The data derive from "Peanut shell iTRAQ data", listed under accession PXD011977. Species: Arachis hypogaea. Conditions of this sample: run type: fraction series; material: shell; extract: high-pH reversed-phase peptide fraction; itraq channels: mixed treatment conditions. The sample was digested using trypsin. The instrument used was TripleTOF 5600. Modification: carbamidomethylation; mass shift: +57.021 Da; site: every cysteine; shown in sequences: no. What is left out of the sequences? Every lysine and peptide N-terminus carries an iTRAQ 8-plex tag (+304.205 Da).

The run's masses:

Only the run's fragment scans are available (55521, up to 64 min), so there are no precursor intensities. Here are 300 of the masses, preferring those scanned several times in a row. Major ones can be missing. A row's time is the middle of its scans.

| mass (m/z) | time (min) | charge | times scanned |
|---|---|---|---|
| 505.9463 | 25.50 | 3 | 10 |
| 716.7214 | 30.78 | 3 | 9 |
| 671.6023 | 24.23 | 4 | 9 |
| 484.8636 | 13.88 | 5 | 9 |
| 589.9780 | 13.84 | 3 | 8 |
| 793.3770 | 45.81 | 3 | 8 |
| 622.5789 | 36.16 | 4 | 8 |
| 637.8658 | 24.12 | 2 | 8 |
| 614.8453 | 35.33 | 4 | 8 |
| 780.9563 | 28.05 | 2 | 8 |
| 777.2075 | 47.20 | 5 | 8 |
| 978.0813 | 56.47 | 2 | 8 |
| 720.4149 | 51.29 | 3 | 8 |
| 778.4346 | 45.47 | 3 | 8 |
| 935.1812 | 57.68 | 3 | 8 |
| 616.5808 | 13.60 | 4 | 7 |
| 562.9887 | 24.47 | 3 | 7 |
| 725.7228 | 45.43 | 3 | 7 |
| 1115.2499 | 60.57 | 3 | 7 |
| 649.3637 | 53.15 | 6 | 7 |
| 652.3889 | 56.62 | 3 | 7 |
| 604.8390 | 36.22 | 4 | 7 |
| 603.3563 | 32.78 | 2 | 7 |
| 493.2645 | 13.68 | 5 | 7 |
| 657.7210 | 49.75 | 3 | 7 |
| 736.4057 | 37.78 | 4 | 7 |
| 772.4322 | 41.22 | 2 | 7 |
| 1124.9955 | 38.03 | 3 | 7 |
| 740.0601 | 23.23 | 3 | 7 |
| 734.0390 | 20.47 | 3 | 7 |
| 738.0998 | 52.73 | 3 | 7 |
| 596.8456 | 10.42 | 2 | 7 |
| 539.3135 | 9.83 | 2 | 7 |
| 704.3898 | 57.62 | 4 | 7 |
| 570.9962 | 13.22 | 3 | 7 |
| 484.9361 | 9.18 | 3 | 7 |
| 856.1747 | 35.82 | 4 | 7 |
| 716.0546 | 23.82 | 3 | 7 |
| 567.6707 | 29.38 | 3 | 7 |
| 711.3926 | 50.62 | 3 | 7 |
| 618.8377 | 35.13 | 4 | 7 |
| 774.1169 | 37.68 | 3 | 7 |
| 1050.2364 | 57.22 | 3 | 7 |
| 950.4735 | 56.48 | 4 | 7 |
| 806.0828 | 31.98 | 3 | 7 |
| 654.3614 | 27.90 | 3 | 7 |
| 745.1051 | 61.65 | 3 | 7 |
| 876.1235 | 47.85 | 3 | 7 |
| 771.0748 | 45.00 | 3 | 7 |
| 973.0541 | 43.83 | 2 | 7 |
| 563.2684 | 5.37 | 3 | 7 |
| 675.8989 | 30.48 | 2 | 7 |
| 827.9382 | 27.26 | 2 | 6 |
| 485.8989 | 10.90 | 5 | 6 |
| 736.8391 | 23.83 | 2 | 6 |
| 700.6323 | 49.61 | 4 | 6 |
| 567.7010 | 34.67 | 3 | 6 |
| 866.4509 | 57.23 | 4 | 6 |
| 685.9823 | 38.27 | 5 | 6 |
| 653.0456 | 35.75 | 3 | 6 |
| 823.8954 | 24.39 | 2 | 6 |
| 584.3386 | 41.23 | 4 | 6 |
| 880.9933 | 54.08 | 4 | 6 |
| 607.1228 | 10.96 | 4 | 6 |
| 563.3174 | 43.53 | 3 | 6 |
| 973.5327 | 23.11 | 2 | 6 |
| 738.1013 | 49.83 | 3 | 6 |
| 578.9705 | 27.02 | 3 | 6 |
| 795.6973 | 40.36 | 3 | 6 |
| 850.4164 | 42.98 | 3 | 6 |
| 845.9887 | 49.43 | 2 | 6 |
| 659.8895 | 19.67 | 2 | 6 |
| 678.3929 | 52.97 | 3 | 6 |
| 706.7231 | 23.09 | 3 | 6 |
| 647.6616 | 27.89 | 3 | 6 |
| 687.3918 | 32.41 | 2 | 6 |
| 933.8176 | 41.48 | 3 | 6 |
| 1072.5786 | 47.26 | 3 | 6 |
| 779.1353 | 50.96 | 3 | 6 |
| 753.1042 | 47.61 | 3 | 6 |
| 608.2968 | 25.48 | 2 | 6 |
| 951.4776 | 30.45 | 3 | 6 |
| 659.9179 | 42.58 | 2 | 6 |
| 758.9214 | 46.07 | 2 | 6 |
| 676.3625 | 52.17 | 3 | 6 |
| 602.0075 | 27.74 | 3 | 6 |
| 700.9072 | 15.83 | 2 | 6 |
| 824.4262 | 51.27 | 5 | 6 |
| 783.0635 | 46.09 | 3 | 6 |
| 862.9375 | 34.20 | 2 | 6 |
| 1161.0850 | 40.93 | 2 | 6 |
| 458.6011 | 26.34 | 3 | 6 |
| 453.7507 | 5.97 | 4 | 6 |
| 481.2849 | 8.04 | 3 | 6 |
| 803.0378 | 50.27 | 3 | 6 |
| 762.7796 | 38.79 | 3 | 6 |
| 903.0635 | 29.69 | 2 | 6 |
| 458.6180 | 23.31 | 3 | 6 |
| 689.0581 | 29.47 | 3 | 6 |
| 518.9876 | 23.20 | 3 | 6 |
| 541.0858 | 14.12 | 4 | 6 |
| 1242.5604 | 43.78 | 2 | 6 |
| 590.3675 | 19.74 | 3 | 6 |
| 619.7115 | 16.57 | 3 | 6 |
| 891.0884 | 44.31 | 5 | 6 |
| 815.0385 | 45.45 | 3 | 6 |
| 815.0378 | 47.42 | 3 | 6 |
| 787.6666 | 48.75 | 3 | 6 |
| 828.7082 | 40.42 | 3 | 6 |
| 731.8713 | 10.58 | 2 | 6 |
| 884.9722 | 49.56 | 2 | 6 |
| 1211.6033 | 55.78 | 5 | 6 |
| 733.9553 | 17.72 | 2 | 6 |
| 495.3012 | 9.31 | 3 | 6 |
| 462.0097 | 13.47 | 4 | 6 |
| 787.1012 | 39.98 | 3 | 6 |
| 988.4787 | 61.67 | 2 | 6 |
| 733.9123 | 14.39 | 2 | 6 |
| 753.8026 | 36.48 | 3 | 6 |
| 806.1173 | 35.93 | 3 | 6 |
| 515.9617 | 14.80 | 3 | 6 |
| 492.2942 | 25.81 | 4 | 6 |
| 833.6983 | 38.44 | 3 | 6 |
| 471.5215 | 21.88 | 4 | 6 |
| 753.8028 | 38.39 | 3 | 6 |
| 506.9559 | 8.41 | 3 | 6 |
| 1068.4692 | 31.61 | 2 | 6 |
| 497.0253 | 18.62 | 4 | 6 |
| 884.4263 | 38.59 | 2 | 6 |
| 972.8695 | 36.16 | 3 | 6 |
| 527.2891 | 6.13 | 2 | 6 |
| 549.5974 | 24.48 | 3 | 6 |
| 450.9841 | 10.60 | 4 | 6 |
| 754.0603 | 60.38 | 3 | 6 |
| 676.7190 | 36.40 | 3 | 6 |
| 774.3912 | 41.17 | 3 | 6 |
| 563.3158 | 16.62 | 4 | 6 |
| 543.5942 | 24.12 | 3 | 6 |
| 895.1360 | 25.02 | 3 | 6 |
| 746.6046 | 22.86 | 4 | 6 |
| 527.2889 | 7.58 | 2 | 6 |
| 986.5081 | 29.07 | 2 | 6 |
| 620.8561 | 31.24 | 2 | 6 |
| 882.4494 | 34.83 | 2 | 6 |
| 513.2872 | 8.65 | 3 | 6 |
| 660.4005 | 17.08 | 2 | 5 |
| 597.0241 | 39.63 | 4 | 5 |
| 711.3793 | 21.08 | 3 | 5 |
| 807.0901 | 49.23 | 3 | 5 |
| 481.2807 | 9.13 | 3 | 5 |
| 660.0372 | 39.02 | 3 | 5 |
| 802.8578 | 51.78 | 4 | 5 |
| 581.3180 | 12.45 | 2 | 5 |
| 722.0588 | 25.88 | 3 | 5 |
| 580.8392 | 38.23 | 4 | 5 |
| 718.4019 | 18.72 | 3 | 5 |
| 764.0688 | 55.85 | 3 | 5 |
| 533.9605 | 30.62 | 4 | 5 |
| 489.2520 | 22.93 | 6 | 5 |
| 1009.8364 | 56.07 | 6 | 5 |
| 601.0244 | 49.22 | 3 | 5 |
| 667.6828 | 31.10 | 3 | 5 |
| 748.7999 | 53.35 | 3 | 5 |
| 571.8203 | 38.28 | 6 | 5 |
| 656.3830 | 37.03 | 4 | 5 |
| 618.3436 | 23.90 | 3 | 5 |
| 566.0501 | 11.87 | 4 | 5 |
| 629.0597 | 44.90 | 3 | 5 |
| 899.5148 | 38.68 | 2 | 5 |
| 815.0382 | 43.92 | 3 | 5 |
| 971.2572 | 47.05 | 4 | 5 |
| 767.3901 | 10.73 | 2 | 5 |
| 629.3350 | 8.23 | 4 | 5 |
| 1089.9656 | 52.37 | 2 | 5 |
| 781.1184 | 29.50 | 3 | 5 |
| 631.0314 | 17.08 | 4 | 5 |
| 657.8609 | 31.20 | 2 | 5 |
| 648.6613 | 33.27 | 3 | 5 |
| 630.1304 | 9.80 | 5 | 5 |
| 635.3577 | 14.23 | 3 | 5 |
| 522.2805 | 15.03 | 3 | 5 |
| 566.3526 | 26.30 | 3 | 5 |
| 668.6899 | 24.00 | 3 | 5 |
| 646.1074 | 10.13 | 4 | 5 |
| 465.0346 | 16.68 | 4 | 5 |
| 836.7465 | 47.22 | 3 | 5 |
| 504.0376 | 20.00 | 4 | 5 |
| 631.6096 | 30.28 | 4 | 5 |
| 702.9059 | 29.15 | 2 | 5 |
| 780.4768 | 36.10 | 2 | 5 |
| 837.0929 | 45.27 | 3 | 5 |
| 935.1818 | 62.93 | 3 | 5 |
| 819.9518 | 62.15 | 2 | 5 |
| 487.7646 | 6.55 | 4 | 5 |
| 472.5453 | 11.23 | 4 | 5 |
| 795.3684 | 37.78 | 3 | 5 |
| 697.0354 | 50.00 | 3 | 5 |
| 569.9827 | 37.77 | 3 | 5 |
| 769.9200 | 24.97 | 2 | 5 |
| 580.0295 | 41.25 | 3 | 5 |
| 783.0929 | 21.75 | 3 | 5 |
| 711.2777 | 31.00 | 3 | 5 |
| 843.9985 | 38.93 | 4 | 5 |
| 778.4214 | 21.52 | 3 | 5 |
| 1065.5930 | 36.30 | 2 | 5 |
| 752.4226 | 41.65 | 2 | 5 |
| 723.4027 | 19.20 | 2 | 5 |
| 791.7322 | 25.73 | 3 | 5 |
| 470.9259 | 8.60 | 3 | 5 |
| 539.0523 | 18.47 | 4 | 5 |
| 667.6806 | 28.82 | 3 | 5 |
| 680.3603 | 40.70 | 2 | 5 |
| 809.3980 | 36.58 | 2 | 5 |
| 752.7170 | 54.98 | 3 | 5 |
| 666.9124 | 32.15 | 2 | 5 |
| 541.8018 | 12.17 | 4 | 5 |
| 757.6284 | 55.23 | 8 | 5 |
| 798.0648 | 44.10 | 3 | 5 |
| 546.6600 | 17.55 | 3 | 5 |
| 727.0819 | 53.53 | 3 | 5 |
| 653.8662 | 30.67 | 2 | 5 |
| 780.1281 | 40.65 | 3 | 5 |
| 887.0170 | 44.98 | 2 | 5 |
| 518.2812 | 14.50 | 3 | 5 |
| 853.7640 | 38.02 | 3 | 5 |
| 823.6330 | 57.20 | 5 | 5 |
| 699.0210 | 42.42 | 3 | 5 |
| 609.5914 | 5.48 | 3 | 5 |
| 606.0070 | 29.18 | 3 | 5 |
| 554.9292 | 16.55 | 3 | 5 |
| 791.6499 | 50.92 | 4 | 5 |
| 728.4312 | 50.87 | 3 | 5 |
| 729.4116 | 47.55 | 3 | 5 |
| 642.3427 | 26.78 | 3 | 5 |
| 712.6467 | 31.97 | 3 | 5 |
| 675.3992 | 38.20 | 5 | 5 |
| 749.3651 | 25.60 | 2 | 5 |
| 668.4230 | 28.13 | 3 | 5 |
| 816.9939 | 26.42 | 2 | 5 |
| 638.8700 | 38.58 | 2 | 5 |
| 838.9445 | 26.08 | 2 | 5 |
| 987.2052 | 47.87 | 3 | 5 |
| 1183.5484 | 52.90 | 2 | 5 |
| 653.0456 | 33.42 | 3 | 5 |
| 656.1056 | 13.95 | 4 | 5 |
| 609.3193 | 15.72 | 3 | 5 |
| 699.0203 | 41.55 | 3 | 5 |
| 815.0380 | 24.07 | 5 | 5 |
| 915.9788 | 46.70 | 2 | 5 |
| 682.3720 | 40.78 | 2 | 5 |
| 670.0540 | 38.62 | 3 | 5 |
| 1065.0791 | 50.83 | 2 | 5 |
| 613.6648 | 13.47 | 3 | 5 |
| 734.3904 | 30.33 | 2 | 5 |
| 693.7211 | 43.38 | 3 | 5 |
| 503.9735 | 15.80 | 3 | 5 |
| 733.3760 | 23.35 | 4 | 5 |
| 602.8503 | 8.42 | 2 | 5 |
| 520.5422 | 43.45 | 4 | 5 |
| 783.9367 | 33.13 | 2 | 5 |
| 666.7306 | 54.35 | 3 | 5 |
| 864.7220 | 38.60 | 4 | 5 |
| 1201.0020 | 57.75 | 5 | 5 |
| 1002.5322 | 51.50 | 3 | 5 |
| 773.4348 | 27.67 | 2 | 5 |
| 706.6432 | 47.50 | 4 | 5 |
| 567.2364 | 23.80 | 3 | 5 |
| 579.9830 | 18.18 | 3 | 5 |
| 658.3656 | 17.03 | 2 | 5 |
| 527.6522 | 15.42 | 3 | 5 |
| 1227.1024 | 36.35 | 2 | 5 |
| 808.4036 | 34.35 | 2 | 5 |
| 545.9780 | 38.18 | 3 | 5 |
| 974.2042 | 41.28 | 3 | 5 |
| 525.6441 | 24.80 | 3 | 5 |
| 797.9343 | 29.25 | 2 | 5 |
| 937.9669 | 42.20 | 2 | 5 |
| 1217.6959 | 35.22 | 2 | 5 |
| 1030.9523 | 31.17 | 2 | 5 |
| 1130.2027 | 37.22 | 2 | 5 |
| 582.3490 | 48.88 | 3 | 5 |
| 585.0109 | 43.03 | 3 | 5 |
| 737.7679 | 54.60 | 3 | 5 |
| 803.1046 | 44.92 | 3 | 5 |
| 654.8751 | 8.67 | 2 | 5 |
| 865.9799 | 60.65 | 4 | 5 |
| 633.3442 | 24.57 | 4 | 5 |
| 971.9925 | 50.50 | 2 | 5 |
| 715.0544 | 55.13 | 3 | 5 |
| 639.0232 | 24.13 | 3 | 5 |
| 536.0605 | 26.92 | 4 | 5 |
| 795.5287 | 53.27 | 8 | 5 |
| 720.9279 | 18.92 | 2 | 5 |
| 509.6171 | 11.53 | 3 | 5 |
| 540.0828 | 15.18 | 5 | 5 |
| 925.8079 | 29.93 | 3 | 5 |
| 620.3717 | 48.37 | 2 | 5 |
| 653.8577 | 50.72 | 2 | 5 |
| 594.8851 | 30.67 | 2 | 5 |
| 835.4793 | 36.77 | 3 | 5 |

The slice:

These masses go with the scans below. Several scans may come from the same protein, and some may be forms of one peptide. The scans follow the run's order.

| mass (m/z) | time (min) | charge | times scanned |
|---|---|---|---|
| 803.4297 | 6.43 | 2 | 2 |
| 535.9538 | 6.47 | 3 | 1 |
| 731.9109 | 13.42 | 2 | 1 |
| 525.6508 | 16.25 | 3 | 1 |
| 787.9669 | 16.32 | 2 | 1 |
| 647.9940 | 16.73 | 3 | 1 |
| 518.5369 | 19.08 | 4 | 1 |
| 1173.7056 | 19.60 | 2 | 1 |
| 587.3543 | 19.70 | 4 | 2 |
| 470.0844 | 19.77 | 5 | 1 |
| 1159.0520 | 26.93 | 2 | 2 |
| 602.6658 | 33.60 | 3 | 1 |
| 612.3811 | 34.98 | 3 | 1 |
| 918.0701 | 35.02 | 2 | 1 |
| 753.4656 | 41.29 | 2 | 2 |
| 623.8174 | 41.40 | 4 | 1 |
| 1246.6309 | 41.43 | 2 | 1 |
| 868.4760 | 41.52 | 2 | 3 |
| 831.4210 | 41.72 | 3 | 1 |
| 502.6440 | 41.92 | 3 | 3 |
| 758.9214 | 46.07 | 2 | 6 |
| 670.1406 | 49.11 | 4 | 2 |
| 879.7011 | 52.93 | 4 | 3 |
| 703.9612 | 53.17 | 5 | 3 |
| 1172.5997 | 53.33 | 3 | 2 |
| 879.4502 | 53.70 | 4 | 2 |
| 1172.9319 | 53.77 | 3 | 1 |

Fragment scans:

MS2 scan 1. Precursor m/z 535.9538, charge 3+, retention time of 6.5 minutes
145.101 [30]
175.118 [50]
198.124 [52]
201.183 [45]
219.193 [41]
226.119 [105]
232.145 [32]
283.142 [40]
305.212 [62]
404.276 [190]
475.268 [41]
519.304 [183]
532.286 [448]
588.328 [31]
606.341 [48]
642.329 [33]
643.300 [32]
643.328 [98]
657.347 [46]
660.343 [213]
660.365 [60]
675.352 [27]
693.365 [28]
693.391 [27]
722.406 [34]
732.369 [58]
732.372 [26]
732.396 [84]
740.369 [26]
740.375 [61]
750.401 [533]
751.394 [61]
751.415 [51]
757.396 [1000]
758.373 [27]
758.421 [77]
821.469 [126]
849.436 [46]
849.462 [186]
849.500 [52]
Peptide: VDSSGVPQGGSVGR
Confidence in the match: confident
From: Agglutinin (DS421_19g665300, A0A6B9VCJ7)
Peak annotations: 175.118 = y1; 198.124 = int. PQ-CO; 226.119 = int. PQ; 283.142 = int. PQG; 305.212 = tag ion; 404.276 = b1; 475.268 = y5; 519.304 = b2; 532.286 = y6; 588.328 = b3-H2O; 606.341 = b3; 642.329 = y7-H2O; 643.328 = y7-NH3; 660.343 = y7; 675.352 = b4-H2O; 693.365 = b4; 732.372 = b5-H2O; 740.369 = y8-NH3; 750.401 = b5; 757.396 = y8; 821.469 = a6; 849.462 = b6

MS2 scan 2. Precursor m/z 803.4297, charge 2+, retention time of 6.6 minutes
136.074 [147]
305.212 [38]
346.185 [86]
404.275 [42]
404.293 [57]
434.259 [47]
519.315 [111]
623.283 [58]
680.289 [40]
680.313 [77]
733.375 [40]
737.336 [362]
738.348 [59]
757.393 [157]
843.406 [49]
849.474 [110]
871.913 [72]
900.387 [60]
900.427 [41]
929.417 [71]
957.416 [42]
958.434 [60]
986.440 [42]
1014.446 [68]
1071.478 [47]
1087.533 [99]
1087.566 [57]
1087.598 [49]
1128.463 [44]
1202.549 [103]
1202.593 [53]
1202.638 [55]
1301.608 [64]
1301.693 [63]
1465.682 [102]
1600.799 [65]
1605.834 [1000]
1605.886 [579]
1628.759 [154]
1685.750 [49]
The same neutral mass as scan 1, in a different charge state and at about the same time. The peaks in common include that scan's b1, b2, b6 and y8.
Peptide: VDSSGVPQGGSVGR
Confidence in the match: possible
From: Agglutinin (DS421_19g665300, A0A6B9VCJ7), if the peptide is right
Peak annotations: 305.212 = tag ion; 404.275 = b1; 519.315 = b2; 757.393 = y8; 849.474 = b6; 1087.533 = y12; 1202.593 = y13

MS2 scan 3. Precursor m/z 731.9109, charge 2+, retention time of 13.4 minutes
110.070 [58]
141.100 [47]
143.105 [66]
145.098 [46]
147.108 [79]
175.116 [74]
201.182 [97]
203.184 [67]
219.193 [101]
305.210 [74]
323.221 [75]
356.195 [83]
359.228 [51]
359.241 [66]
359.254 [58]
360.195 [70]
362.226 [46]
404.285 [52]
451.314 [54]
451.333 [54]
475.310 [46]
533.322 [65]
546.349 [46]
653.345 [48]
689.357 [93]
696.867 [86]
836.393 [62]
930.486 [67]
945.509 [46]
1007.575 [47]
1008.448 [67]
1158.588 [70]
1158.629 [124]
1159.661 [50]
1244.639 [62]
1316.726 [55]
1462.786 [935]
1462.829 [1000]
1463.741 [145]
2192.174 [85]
Peptide: GLAIN(deam)NSEAIR
Confidence in the match: possible
Other possibilities: GLAINN(deam)SEAIR, unlikely
The doubt is over which residue is modified.
From: Ubiquitin carboxyl-terminal hydrolase (Ahy_B04g073715, A0A444ZR72), if the peptide is right
Peak annotations (first sequence): 175.116 = y1; 305.210 = tag ion; 359.241 = y3; 362.226 = b1; 475.310 = b2; 546.349 = b3; 689.357 = y6; 1158.588 = b9-NH3

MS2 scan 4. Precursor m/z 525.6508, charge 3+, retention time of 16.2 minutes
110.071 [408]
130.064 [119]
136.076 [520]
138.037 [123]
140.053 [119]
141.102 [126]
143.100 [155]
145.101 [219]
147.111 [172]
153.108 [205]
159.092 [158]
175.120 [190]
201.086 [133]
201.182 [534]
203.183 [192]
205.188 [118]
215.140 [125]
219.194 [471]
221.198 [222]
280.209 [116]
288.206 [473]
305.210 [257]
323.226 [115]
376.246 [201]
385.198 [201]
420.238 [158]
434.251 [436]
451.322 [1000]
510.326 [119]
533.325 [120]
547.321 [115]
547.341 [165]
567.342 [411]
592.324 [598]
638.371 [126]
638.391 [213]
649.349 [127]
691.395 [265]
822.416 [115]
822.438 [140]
Peptide: EIYTAELK
Confidence in the match: probable
From: Ubiquitin carboxyl-terminal hydrolase (Ahy_B04g073715, A0A444ZR72)
Peak annotations: 136.076 = imm(Y); 434.251 = b1; 451.322 = y1; 547.341 = b2

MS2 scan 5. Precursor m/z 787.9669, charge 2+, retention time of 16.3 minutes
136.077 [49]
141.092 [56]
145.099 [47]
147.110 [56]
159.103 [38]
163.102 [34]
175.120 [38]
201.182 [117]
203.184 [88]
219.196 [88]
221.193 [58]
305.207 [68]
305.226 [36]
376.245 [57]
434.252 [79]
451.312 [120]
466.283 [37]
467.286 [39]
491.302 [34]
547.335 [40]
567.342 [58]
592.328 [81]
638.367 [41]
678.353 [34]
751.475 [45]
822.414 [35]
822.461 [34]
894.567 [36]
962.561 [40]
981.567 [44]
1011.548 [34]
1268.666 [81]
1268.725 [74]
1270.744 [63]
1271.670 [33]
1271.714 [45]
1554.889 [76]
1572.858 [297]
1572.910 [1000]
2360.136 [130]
Same neutral mass as scan 4, in a different charge state and at about the same time. Shared peaks include that scan's b1, b2 and y1.
Peptide: EIYTAELK
Confidence in the match: probable
From: Ubiquitin carboxyl-terminal hydrolase (Ahy_B04g073715, A0A444ZR72)
Peak annotations: 136.077 = imm(Y); 434.252 = b1; 451.312 = y1; 547.335 = b2; 1011.548 = b6

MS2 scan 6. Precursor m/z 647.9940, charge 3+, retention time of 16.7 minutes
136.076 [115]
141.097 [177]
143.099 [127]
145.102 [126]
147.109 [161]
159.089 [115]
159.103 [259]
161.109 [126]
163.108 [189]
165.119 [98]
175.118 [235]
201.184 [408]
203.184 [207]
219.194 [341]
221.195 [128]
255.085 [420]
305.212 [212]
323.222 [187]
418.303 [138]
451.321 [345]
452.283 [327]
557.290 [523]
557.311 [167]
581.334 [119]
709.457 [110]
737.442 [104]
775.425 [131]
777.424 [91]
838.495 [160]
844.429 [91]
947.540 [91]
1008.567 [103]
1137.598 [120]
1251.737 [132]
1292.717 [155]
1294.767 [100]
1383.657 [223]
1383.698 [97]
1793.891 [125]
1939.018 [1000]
Peptide: unidentified

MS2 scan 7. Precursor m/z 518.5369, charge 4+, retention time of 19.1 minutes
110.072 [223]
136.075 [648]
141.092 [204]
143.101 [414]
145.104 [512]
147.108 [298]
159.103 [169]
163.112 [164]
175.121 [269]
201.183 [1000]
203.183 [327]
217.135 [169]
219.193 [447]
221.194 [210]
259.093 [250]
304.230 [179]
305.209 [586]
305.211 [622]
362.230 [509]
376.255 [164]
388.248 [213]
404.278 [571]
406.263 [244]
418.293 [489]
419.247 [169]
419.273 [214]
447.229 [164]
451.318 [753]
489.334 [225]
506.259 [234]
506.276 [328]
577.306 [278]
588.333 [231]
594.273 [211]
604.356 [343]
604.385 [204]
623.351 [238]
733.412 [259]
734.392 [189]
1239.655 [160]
Peptide: LADEVDKDAPFSR
Confidence in the match: confident
From: 4-(cytidine 5'-diphospho)-2-C-methyl-D-erythritol kinase (Ahy_A08g037851, A0A445BS37)
Peak annotations: 175.121 = y1; 305.211 = tag ion; 418.293 = b1; 489.334 = b2; 506.276 = y4; 577.306 = y5; 604.356 = b3; 733.412 = b4; 734.392 = y10^2+; 1239.655 = y8

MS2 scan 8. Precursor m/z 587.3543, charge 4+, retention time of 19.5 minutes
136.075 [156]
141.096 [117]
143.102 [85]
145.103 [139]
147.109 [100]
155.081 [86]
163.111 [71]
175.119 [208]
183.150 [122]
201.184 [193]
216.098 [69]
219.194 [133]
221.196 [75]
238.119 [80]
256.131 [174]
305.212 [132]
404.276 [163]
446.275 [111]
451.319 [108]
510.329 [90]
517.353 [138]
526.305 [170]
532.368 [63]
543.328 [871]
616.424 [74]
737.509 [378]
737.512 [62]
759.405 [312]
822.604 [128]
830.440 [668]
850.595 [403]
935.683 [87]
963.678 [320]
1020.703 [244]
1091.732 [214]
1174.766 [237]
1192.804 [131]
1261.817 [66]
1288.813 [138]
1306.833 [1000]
Peptide: KLIGATNPLASEPGTIR
Confidence in the match: confident
From: Nucleoside diphosphate kinase (Ahy_A09g045992, Q45W80)
Peak annotations: 155.081 = int. PG; 175.119 = y1; 216.098 = int. TN; 238.119 = int. PGT-H2O; 256.131 = int. PGT; 305.212 = tag ion; 446.275 = y4; 526.305 = y5-NH3; 543.328 = y5; 737.512 = b1; 759.405 = y7; 822.604 = a2; 830.440 = y8; 850.595 = b2; 935.683 = a3; 963.678 = b3; 1020.703 = b4; 1091.732 = b5; 1174.766 = b6-H2O; 1192.804 = b6; 1288.813 = b7-H2O; 1306.833 = b7

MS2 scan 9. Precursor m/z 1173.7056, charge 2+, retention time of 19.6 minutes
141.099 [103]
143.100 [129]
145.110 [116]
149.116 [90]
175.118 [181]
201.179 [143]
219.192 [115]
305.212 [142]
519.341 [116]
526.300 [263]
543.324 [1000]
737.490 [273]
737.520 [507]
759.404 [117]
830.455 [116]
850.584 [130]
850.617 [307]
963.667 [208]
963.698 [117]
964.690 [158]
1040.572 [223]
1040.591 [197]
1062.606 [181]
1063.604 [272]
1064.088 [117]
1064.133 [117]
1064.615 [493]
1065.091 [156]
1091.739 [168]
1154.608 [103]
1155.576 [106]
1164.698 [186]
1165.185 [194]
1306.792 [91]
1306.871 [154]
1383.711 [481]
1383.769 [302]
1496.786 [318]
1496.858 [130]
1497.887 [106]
The same neutral mass as scan 8, in a different charge state and at about the same time. The peaks in common include that scan's b1, b2, b3, b5, y1, y5 and y7.
Peptide: KLIGATNPLASEPGTIR
Confidence in the match: confident
From: Nucleoside diphosphate kinase (Ahy_A09g045992, Q45W80)
Peak annotations: 175.118 = y1; 305.212 = tag ion; 526.300 = y5-NH3; 543.324 = y5; 737.520 = b1; 759.404 = y7; 850.584 = b2; 963.667 = b3; 1040.572 = y10; 1091.739 = b5; 1154.608 = y11; 1164.698 = precursor-H2O^2+; 1165.185 = precursor-NH3^2+; 1383.711 = y14; 1496.786 = y15

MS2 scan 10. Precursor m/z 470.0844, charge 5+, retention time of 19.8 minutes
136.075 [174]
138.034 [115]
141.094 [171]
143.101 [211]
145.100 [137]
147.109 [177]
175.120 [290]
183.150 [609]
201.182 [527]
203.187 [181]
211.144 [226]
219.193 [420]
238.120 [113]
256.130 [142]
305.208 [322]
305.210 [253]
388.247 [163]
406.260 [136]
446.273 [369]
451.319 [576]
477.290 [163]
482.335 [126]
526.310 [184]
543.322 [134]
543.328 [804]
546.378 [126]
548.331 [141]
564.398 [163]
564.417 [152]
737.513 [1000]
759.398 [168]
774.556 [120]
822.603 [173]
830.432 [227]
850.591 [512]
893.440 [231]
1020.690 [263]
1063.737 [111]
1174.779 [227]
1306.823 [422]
The same neutral mass as scan 8, at another charge and at about the same time. The peaks in common include that scan's b2, b4, b7, y1, y4, y5, y7 and y8.
Peptide: KLIGATNPLASEPGTIR
Confidence in the match: confident
From: Nucleoside diphosphate kinase (Ahy_A09g045992, Q45W80)
Peak annotations: 175.120 = y1; 305.210 = tag ion; 446.273 = y4; 482.335 = b3^2+; 543.322 = y5; 546.378 = b5^2+; 737.513 = b1; 759.398 = y7; 822.603 = a2; 830.432 = y8; 850.591 = b2; 1020.690 = b4; 1174.779 = b6-H2O; 1306.823 = b7

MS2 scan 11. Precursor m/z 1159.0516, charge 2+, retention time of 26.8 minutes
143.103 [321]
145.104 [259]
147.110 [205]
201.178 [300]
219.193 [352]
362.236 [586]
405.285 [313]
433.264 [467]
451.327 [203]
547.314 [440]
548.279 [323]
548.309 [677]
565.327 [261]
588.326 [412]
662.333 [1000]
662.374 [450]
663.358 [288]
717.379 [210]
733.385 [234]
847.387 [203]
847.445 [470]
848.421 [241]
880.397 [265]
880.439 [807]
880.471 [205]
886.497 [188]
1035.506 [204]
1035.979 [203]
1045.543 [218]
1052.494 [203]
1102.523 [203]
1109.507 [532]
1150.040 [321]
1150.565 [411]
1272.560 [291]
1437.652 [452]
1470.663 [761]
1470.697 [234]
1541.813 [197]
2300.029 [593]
Peptide: GANN(deam)ANPTYGGDYEWNRL
Confidence in the match: confident
From: Single-stranded DNA-binding protein (Ahy_A03g010942, A0A445DP24)
Peak annotations: 362.236 = b1; 433.264 = b2; 547.314 = b3; 588.326 = y4; 662.333 = b4; 717.379 = y5; 733.385 = b5; 880.439 = y6; 1052.494 = y8; 1109.507 = y9; 1150.040 = precursor-H2O^2+; 1272.560 = y10; 1437.652 = b12; 1470.663 = y12

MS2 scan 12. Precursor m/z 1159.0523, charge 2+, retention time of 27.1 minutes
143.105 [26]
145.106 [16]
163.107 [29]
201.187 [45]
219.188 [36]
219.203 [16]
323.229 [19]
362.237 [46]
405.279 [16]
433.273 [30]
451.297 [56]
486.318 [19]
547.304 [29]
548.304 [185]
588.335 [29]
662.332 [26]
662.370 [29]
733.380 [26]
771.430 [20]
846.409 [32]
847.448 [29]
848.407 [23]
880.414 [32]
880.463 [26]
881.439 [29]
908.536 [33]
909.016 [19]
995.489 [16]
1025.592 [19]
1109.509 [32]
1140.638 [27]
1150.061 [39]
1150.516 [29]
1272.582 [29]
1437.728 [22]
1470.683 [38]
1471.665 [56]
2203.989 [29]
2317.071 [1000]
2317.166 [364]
Same precursor as scan 11 and at about the same time. A modification may sit on another residue here, which would move the fragments between the two sites. The peaks in common include that scan's b1, b2, b4, b5, y4, y9, y10 and y12.
Peptide: GAN(deam)NANPTYGGDYEWNRL
Confidence in the match: confident
From: Single-stranded DNA-binding protein (Ahy_A03g010942, A0A445DP24)
Peak annotations: 362.237 = b1; 405.279 = a2; 433.273 = b2; 548.304 = b3; 588.335 = y4; 662.332 = b4; 733.380 = b5; 880.414 = y6; 1109.509 = y9; 1150.061 = precursor-H2O^2+; 1150.516 = precursor-NH3^2+; 1272.582 = y10; 1470.683 = y12

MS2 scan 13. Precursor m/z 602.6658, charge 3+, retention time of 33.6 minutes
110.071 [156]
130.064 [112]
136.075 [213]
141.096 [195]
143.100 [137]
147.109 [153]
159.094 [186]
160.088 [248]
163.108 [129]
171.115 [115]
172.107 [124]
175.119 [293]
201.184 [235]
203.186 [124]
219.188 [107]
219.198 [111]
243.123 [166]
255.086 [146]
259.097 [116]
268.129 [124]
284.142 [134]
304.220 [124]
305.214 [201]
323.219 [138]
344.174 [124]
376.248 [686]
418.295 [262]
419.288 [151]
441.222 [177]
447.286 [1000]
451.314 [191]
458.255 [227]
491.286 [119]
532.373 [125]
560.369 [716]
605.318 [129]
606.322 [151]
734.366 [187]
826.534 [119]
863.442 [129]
Peptide: AAIPTSVQEFPWR
Confidence in the match: confident
From: Uncharacterized protein (Ahy_A06g030784, A0A445CXG4)
Peak annotations: 159.094 = imm(W); 175.119 = y1; 305.214 = tag ion; 344.174 = y2-NH3; 376.248 = b1; 419.288 = a2; 441.222 = y3-NH3; 447.286 = b2; 458.255 = y3; 532.373 = a3; 560.369 = b3; 605.318 = y4; 734.366 = y5

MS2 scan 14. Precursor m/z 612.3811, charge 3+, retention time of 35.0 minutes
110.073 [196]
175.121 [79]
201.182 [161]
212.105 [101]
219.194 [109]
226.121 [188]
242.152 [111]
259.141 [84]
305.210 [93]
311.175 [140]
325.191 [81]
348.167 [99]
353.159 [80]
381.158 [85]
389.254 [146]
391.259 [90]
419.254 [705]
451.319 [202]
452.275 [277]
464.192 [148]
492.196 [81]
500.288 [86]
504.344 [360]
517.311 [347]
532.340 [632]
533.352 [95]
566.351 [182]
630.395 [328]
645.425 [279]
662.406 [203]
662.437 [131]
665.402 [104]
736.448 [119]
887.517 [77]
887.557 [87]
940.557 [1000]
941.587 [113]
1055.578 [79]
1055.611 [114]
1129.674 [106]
Peptide: FPLPQVIAVDK
Confidence in the match: confident
From: Lipoxygenase (LOX7_G2, A0A0D4CI32)
Peak annotations: 305.210 = tag ion; 451.319 = y1; 452.275 = b1; 566.351 = y2; 662.406 = b3; 665.402 = y3; 736.448 = y4; 887.517 = b5

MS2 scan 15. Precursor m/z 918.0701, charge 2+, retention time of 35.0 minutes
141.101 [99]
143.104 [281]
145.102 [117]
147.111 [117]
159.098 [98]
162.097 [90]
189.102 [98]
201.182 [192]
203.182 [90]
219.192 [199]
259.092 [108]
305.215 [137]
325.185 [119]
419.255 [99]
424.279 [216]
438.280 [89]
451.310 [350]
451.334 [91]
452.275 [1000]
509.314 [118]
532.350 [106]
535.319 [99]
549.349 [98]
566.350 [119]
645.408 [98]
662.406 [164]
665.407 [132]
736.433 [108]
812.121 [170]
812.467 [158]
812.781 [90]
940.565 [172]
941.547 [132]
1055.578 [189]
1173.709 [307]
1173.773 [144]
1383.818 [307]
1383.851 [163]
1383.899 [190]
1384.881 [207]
Same neutral mass as scan 14, at another charge and at about the same time. Shared peaks include that scan's b1, b3, y1, y2, y3 and y4.
Peptide: FPLPQVIAVDK
Confidence in the match: confident
From: Lipoxygenase (LOX7_G2, A0A0D4CI32)
Peak annotations: 325.185 = int. PQV; 424.279 = a1; 451.310 = y1; 452.275 = b1; 535.319 = int. PLPQV; 566.350 = y2; 662.406 = b3; 665.407 = y3; 736.433 = y4; 1173.709 = y8; 1383.851 = y10

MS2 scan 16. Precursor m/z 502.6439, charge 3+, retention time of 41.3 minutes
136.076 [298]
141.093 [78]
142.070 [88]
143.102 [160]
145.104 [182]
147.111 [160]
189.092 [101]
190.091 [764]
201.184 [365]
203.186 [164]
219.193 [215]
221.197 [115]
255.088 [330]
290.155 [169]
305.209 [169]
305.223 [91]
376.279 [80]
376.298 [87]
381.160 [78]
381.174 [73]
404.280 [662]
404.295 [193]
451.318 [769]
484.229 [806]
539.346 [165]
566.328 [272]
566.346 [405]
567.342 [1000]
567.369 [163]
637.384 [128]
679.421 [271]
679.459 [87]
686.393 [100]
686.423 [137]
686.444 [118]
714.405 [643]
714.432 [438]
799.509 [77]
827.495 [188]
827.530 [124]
Peptide: VYFLLDK
Confidence in the match: confident
From: Uncharacterized protein (Ahy_A02g008350, A0A445EE91)
Peak annotations: 136.076 = imm(Y); 376.279 = a1; 404.280 = b1; 451.318 = y1; 539.346 = a2; 566.346 = y2; 567.342 = b2; 679.421 = y3; 686.423 = a3; 714.405 = b3; 827.495 = b4

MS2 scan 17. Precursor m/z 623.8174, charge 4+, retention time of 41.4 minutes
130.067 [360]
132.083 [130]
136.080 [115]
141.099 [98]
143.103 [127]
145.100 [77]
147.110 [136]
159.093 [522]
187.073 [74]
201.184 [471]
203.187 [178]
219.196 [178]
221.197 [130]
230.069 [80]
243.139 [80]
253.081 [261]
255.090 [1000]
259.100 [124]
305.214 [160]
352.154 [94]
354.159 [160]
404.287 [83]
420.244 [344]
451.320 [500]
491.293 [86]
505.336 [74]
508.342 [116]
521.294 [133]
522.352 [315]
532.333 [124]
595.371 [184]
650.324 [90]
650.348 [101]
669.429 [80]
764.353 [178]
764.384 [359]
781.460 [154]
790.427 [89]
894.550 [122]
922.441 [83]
Peptide: DTENWTSDADALEAFAK
Confidence in the match: probable
From: Lipoxygenase (LOX7_G2, A0A0D4CI32)
Peak annotations: 159.093 = imm(W); 305.214 = tag ion; 420.244 = b1; 451.320 = y1; 505.336 = y2-NH3; 521.294 = b2; 522.352 = y2; 650.324 = b3; 669.429 = y3; 764.384 = b4

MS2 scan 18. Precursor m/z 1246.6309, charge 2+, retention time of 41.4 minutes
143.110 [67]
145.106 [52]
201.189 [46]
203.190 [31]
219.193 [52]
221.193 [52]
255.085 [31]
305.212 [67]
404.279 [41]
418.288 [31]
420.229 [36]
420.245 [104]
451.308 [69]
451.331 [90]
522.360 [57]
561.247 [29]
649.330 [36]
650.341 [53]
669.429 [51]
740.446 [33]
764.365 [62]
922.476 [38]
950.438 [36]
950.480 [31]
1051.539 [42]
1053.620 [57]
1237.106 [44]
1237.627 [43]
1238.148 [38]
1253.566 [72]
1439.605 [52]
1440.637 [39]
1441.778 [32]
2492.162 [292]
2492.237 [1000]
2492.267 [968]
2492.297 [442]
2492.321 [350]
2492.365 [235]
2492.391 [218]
The same neutral mass as scan 17, in a different charge state and at about the same time. Recurring here: that scan's b1, y2 and y3.
Peptide: DTENWTSDADALEAFAK
Confidence in the match: probable
From: Lipoxygenase (LOX7_G2, A0A0D4CI32)
Peak annotations: 305.212 = tag ion; 420.245 = b1; 522.360 = y2; 650.341 = b3; 669.429 = y3; 764.365 = b4; 950.438 = b5; 1053.620 = y7; 1237.627 = precursor-H2O^2+; 1253.566 = b8; 1439.605 = b10; 1441.778 = y11; 2492.267 = precursor

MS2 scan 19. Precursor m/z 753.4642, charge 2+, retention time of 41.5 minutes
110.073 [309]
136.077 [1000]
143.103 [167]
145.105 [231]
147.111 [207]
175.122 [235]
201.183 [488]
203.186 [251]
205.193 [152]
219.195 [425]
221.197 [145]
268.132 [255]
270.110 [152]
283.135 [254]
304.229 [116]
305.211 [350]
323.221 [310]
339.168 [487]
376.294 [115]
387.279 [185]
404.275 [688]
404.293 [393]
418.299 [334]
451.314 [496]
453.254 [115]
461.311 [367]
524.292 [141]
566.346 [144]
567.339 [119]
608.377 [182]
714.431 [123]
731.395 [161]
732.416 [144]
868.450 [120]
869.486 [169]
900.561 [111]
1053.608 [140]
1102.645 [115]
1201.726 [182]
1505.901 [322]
The same neutral mass as scan 16, in a different charge state and at about the same time. Recurring here: scan 16's b1, b2, y1 and y2.
Peptide: VYFLLDK
Confidence in the match: probable
From: Uncharacterized protein (Ahy_A02g008350, A0A445EE91)
Peak annotations: 136.077 = imm(Y); 305.211 = tag ion; 404.275 = b1; 451.314 = y1; 566.346 = y2; 567.339 = b2; 1102.645 = y6; 1505.901 = precursor

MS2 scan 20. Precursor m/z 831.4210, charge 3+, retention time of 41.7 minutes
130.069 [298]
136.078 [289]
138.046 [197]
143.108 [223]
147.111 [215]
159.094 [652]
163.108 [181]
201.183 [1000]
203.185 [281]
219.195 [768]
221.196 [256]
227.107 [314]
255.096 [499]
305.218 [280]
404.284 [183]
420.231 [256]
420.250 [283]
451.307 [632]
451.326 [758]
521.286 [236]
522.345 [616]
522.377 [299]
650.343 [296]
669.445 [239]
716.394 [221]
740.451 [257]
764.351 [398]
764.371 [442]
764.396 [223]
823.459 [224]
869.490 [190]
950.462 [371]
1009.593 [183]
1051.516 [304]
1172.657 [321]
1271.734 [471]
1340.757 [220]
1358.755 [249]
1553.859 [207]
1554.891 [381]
Same neutral mass as scan 17, in a different charge state and at about the same time. Shared peaks include that scan's b2, b4, y1 and y2.
Peptide: DTENWTSDADALEAFAK
Confidence in the match: confident
From: Lipoxygenase (LOX7_G2, A0A0D4CI32)
Peak annotations: 159.094 = imm(W); 451.326 = y1; 521.286 = b2; 522.345 = y2; 740.451 = y4; 764.371 = b4; 869.490 = y5; 950.462 = b5; 1051.516 = b6

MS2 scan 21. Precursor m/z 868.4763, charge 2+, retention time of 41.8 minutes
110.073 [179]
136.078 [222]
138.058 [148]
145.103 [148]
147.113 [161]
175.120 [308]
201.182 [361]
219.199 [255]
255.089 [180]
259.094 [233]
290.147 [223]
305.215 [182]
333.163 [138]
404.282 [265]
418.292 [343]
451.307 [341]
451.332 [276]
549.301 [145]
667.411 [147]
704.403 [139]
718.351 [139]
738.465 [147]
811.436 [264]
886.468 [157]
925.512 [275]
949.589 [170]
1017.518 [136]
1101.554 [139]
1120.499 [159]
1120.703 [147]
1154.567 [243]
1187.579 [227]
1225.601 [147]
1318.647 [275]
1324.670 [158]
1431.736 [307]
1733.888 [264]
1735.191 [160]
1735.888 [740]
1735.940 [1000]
Peptide: IMSAAFPPLVDDR
Confidence in the match: probable
From: Uncharacterized protein (Ahy_B04g073149, A0A444ZPP7)
Peak annotations: 175.120 = y1; 290.147 = y2; 305.215 = tag ion; 418.292 = b1; 811.436 = y7; 925.512 = b6; 1318.647 = y12; 1735.940 = precursor

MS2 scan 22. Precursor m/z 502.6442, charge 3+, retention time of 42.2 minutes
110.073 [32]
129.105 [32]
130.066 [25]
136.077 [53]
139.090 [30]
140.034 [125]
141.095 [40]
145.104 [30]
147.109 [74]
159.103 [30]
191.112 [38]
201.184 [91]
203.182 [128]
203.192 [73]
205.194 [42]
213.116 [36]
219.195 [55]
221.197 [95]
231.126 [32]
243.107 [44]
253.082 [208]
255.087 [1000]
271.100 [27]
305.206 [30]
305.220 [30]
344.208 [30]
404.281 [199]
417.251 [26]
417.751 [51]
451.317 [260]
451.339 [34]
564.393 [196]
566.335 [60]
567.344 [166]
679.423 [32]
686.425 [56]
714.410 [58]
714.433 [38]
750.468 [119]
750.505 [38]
The same precursor as scan 16. The peaks in common include that scan's b1, b2, b3, y1, y2 and y3.
Peptide: VYFLLDK
Confidence in the match: confident
From: Uncharacterized protein (Ahy_A02g008350, A0A445EE91)
Peak annotations: 136.077 = imm(Y); 404.281 = b1; 451.317 = y1; 566.335 = y2; 567.344 = b2; 679.423 = y3; 686.425 = a3; 714.410 = b3

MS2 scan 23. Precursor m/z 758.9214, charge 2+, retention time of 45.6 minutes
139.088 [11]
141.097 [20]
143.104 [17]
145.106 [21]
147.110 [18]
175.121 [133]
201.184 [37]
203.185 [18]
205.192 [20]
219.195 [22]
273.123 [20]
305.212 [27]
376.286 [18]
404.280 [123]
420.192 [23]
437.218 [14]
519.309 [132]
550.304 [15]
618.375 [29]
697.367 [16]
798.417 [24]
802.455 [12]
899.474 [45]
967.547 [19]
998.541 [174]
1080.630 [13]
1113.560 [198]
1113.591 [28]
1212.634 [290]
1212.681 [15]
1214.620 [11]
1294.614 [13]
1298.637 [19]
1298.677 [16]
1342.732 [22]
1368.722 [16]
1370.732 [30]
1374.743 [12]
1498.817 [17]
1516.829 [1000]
Peptide: VDVTTFLFDR
Confidence in the match: confident
From: Agglutinin (DS421_19g665300, A0A6B9VCJ7)
Peak annotations: 175.121 = y1; 273.123 = y2-NH3; 305.212 = tag ion; 376.286 = a1; 404.280 = b1; 420.192 = y3-NH3; 437.218 = y3; 519.309 = b2; 550.304 = y4; 618.375 = b3; 697.367 = y5; 798.417 = y6; 802.455 = b5-H2O; 899.474 = y7; 967.547 = b6; 998.541 = y8; 1080.630 = b7; 1113.560 = y9; 1342.732 = b9

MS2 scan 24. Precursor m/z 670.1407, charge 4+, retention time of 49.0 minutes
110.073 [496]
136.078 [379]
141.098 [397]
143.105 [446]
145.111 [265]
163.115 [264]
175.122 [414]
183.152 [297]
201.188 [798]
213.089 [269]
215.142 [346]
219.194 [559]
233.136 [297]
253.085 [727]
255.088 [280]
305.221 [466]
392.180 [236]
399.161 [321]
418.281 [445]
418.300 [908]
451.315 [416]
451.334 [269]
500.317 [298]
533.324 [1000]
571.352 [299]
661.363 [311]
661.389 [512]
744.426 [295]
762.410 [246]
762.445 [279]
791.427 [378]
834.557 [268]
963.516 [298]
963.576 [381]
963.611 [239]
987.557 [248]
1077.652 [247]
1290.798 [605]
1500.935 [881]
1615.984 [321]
Peptide: LDQTSNVDPLTLLENIKR
Confidence in the match: confident
From: 4-(cytidine 5'-diphospho)-2-C-methyl-D-erythritol kinase (Ahy_A08g037851, A0A445BS37)
Peak annotations: 175.122 = y1; 418.300 = b1; 533.324 = b2; 661.389 = b3; 744.426 = b4-H2O; 762.445 = b4; 834.557 = y4; 963.516 = b6; 963.576 = y5; 1290.798 = y8; 1500.935 = y10; 1615.984 = y11

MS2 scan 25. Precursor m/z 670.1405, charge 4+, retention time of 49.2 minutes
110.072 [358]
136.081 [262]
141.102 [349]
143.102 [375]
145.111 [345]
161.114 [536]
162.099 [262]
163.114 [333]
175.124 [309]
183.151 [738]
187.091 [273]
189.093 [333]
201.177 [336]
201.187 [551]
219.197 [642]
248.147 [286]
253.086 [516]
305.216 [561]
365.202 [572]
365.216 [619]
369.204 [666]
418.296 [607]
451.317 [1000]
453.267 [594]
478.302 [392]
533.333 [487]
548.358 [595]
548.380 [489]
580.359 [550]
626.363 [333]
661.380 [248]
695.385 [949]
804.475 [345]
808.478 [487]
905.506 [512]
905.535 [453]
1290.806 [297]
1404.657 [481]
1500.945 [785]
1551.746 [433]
The same precursor as scan 24 and at about the same time. Shared peaks include scan 24's b1, b2, b3, y8 and y10.
Peptide: LDQTSNVDPLTLLENIKR
Confidence in the match: probable
From: 4-(cytidine 5'-diphospho)-2-C-methyl-D-erythritol kinase (Ahy_A08g037851, A0A445BS37)
Peak annotations: 418.296 = b1; 533.333 = b2; 661.380 = b3; 808.478 = y11^2+; 1290.806 = y8; 1500.945 = y10

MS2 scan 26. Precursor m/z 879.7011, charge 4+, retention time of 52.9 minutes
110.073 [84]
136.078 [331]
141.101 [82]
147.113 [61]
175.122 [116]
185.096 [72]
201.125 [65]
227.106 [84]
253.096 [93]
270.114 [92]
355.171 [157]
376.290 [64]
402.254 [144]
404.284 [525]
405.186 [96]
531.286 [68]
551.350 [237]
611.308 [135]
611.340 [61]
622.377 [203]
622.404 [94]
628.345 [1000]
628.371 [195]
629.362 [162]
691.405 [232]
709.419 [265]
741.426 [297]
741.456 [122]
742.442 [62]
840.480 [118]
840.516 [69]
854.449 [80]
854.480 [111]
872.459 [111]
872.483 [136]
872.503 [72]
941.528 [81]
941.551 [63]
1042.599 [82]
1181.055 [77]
Peptide: VFASYPN(deam)GYNVDFTHDIDLTTVLPEQVR
Confidence in the match: likely
Other possibilities: VFASYPNGYN(deam)VDFTHDIDLTTVLPEQVR, unlikely; VFASYPNGYNVDFTHDIDLTTVLPEQVR picked at isotope +1, unlikely
From: Agglutinin (DS421_19g665300, A0A6B9VCJ7)
Peak annotations (first sequence): 110.073 = imm(H); 136.078 = imm(Y); 175.122 = y1; 201.125 = int. TV; 376.290 = a1; 402.254 = y3; 404.284 = b1; 531.286 = y4; 551.350 = b2; 611.308 = y5-NH3; 622.377 = b3; 628.345 = y5; 691.405 = b4-H2O; 709.419 = b4; 741.426 = y6; 840.480 = y7; 854.480 = b5-H2O; 872.483 = b5; 941.551 = y8; 1042.599 = y9; 1181.055 = b18^2+

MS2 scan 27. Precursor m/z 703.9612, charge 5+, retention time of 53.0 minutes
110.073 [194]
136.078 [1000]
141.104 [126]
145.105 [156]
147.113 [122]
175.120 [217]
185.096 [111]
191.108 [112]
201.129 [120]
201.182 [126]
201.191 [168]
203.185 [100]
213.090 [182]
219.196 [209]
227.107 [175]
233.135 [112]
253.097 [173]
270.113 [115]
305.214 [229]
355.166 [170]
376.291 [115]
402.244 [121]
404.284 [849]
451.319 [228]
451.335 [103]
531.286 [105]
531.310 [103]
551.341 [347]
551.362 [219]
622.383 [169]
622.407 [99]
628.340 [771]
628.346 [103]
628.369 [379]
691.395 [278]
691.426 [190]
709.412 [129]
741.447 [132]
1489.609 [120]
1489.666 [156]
Peptide: VFASYPN(deam)GYNVDFTHDIDLTTVLPEQVR
Confidence in the match: likely
Other possibilities: VFASYPNGYNVDFTHDIDLTTVLPEQVR picked at isotope +1, unlikely; VFASYPNGYN(deam)VDFTHDIDLTTVLPEQVR, unlikely
The 1 Da shift has two readings: isotope or deamidation.
From: Agglutinin (DS421_19g665300, A0A6B9VCJ7)
Peak annotations (first sequence): 110.073 = imm(H); 136.078 = imm(Y); 175.120 = y1; 305.214 = tag ion; 376.291 = a1; 402.244 = y3; 404.284 = b1; 531.286 = y4; 551.341 = b2; 622.383 = b3; 628.340 = y5; 691.395 = b4-H2O; 709.412 = b4

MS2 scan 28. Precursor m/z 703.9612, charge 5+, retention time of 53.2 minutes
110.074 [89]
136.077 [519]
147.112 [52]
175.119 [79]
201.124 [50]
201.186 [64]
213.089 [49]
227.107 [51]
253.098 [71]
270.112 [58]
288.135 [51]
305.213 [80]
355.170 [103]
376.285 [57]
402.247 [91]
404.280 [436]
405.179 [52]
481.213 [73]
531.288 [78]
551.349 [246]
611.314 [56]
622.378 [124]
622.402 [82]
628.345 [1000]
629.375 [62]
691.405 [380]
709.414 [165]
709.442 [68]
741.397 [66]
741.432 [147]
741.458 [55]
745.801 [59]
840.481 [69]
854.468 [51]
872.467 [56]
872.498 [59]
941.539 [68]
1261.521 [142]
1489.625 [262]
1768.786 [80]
Peptide: VFASYPN(deam)GYNVDFTHDIDLTTVLPEQVR
Confidence in the match: likely
Other possibilities: VFASYPNGYNVDFTHDIDLTTVLPEQVR picked at isotope +1, unlikely; VFASYPNGYN(deam)VDFTHDIDLTTVLPEQVR, unlikely
The 1 Da shift has two readings: isotope or deamidation.
From: Agglutinin (DS421_19g665300, A0A6B9VCJ7)
Peak annotations (first sequence): 110.074 = imm(H); 136.077 = imm(Y); 175.119 = y1; 201.124 = int. TV; 305.213 = tag ion; 376.285 = a1; 402.247 = y3; 404.280 = b1; 531.288 = y4; 551.349 = b2; 611.314 = y5-NH3; 622.378 = b3; 628.345 = y5; 691.405 = b4-H2O; 709.414 = b4; 741.397 = y13-NH3^2+; 741.432 = y6; 840.481 = y7; 854.468 = b5-H2O; 872.467 = b5; 941.539 = y8

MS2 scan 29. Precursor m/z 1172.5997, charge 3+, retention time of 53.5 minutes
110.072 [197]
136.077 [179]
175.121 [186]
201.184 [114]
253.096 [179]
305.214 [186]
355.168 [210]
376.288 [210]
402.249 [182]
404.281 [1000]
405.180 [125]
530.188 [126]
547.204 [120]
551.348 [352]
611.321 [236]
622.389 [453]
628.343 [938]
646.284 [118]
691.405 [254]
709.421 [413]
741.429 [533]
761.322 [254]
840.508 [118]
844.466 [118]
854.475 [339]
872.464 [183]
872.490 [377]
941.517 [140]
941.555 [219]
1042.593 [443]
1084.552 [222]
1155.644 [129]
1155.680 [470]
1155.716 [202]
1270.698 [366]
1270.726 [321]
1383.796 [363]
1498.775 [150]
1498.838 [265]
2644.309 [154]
Peptide: VFASYPN(deam)GYNVDFTHDIDLTTVLPEQVR
Confidence in the match: probable
From: Agglutinin (DS421_19g665300, A0A6B9VCJ7)
Peak annotations: 110.072 = imm(H); 136.077 = imm(Y); 175.121 = y1; 253.096 = int. HD; 305.214 = tag ion; 376.288 = a1; 402.249 = y3; 404.281 = b1; 551.348 = b2; 611.321 = y5-NH3; 622.389 = b3; 628.343 = y5; 646.284 = int. PN(deam)GYNV; 691.405 = b4-H2O; 709.421 = b4; 741.429 = y6; 840.508 = y7; 854.475 = b5-H2O; 872.490 = b5; 941.555 = y8; 1042.593 = y9; 1084.552 = b7; 1155.680 = y10; 1270.698 = y11; 1383.796 = y12; 1498.838 = y13; 2644.309 = y23

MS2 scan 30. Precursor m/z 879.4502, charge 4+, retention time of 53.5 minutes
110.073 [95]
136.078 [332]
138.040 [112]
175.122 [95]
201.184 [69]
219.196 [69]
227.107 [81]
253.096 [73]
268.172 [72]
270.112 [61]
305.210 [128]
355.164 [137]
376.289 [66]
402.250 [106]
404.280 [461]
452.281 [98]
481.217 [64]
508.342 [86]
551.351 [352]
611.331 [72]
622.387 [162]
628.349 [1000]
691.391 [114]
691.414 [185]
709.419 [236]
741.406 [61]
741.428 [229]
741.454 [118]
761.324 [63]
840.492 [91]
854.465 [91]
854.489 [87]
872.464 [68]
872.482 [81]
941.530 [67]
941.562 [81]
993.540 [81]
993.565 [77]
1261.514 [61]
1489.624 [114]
Against scan 29, this peptide measures about 1.01 Da lighter. Recurring here: scan 29's b3, b4, b5, y1, y3, y5, y6 and y7.
Peptide: VFASYPNGYNVDFTHDIDLTTVLPEQVR
Confidence in the match: probable
From: Agglutinin (DS421_19g665300, A0A6B9VCJ7)
Peak annotations: 110.073 = imm(H); 136.078 = imm(Y); 175.122 = y1; 305.210 = tag ion; 355.164 = int. PEQ; 376.289 = a1; 402.250 = y3; 404.280 = b1; 551.351 = b2; 622.387 = b3; 628.349 = y5; 691.414 = b4-H2O; 709.419 = b4; 741.406 = y13-NH3^2+; 741.428 = y6; 840.492 = y7; 854.465 = b5-H2O; 872.482 = b5; 941.530 = y8

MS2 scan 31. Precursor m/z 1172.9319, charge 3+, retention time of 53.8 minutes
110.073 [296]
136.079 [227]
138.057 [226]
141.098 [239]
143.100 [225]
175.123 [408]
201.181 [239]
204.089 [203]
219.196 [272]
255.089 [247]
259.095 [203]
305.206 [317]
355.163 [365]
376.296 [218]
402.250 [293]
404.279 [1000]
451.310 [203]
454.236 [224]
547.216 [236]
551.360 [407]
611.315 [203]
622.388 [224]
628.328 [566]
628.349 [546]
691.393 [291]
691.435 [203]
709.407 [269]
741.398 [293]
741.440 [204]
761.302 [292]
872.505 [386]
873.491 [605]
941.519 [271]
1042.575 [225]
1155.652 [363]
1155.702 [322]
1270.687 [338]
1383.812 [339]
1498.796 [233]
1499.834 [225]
Peptide: VFASYPN(deam)GYNVDFTHDIDLTTVLPEQVR picked at isotope +1
Confidence in the match: likely
Other possibilities: VFASYPNGYN(deam)VDFTHDIDLTTVLPEQVR picked at isotope +1, unlikely; VFASYPN(deam)GYN(deam)VDFTHDIDLTTVLPEQVR, unlikely
The 1 Da shift has two readings: isotope or deamidation.
From: Agglutinin (DS421_19g665300, A0A6B9VCJ7)
Peak annotations (first sequence): 110.073 = imm(H); 136.079 = imm(Y); 402.250 = y3; 404.279 = b1; 547.216 = int. PN(deam)GYN; 551.360 = b2; 611.315 = y5-NH3; 622.388 = b3; 628.349 = y5; 691.393 = b4-H2O; 709.407 = b4; 741.398 = y13-NH3^2+; 741.440 = y6; 941.519 = y8; 1042.575 = y9; 1155.652 = y10; 1270.687 = y11; 1498.796 = y13

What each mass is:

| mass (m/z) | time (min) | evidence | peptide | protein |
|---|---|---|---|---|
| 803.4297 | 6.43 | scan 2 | VDSSGVPQGGSVGR (uncertain) | Agglutinin (A0A6B9VCJ7), if the peptide is right |
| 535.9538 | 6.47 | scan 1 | VDSSGVPQGGSVGR | Agglutinin (A0A6B9VCJ7) |
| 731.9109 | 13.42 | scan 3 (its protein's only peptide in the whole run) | GLAIN(deam)NSEAIR (uncertain) | Ubiquitin carboxyl-terminal hydrolase (A0A444ZR72), if the peptide is right (rests on one peptide) |
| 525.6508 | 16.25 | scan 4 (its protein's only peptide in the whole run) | EIYTAELK | Ubiquitin carboxyl-terminal hydrolase (A0A444ZR72) (rests on one peptide) |
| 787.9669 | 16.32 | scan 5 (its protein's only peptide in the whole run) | EIYTAELK | Ubiquitin carboxyl-terminal hydrolase (A0A444ZR72) (rests on one peptide) |
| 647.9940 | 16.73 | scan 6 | unknown | - |
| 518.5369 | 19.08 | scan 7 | LADEVDKDAPFSR | 4-(cytidine 5'-diphospho)-2-C-methyl-D-erythritol kinase (A0A445BS37) |
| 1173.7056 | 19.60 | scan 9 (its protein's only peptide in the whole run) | KLIGATNPLASEPGTIR | Nucleoside diphosphate kinase (Q45W80) (rests on one peptide) |
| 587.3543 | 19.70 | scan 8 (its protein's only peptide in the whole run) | KLIGATNPLASEPGTIR | Nucleoside diphosphate kinase (Q45W80) (rests on one peptide) |
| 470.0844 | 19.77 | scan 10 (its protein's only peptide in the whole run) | KLIGATNPLASEPGTIR | Nucleoside diphosphate kinase (Q45W80) (rests on one peptide) |
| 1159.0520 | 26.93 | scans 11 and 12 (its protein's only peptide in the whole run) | GAN(deam)NANPTYGGDYEWNRL | Single-stranded DNA-binding protein (A0A445DP24) (rests on one peptide) |
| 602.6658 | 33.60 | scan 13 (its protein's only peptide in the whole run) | AAIPTSVQEFPWR | Uncharacterized protein (A0A445CXG4) (rests on one peptide) |
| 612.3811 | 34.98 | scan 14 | FPLPQVIAVDK | Lipoxygenase (A0A0D4CI32) |
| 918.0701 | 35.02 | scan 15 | FPLPQVIAVDK | Lipoxygenase (A0A0D4CI32) |
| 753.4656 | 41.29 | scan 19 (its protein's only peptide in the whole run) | VYFLLDK | Uncharacterized protein (A0A445EE91) (rests on one peptide) |
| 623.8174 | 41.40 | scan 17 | DTENWTSDADALEAFAK | Lipoxygenase (A0A0D4CI32) |
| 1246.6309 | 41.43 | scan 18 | DTENWTSDADALEAFAK | Lipoxygenase (A0A0D4CI32) |
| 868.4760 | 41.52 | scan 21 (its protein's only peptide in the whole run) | IMSAAFPPLVDDR | Uncharacterized protein (A0A444ZPP7) (rests on one peptide) |
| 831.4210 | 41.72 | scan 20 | DTENWTSDADALEAFAK | Lipoxygenase (A0A0D4CI32) |
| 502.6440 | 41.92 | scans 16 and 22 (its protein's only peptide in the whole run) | VYFLLDK | Uncharacterized protein (A0A445EE91) (rests on one peptide) |
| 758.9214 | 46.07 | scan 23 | VDVTTFLFDR | Agglutinin (A0A6B9VCJ7) |
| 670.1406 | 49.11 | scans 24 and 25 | LDQTSNVDPLTLLENIKR | 4-(cytidine 5'-diphospho)-2-C-methyl-D-erythritol kinase (A0A445BS37) |
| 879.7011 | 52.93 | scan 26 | VFASYPN(deam)GYNVDFTHDIDLTTVLPEQVR (modification uncertain) | Agglutinin (A0A6B9VCJ7) |
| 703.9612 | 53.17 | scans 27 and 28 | VFASYPN(deam)GYNVDFTHDIDLTTVLPEQVR (uncertain) | Agglutinin (A0A6B9VCJ7) |
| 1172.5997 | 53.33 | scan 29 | VFASYPN(deam)GYNVDFTHDIDLTTVLPEQVR | Agglutinin (A0A6B9VCJ7) |
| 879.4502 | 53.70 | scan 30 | VFASYPNGYNVDFTHDIDLTTVLPEQVR | Agglutinin (A0A6B9VCJ7) |
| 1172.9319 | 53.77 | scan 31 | VFASYPN(deam)GYNVDFTHDIDLTTVLPEQVR picked at isotope +1 (uncertain) | Agglutinin (A0A6B9VCJ7) |

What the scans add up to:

- Scans 1, 23, 26, 27, 28, 29, 30 and 31: 3 peptides of Agglutinin (DS421_19g665300, A0A6B9VCJ7). These scans cover residues 30-39, 66-79 and 223-250 of its 290 residues. Scan 2 may belong here too.
- Scans 7, 24 and 25: 2 peptides of 4-(cytidine 5'-diphospho)-2-C-methyl-D-erythritol kinase (Ahy_A08g037851, A0A445BS37). These scans cover residues 75-87 and 274-291 of its 645 residues.
- Scans 14, 15, 17, 18 and 20: 2 peptides of Lipoxygenase (LOX7_G2, A0A0D4CI32). These scans cover residues 352-362 and 790-806 of its 860 residues.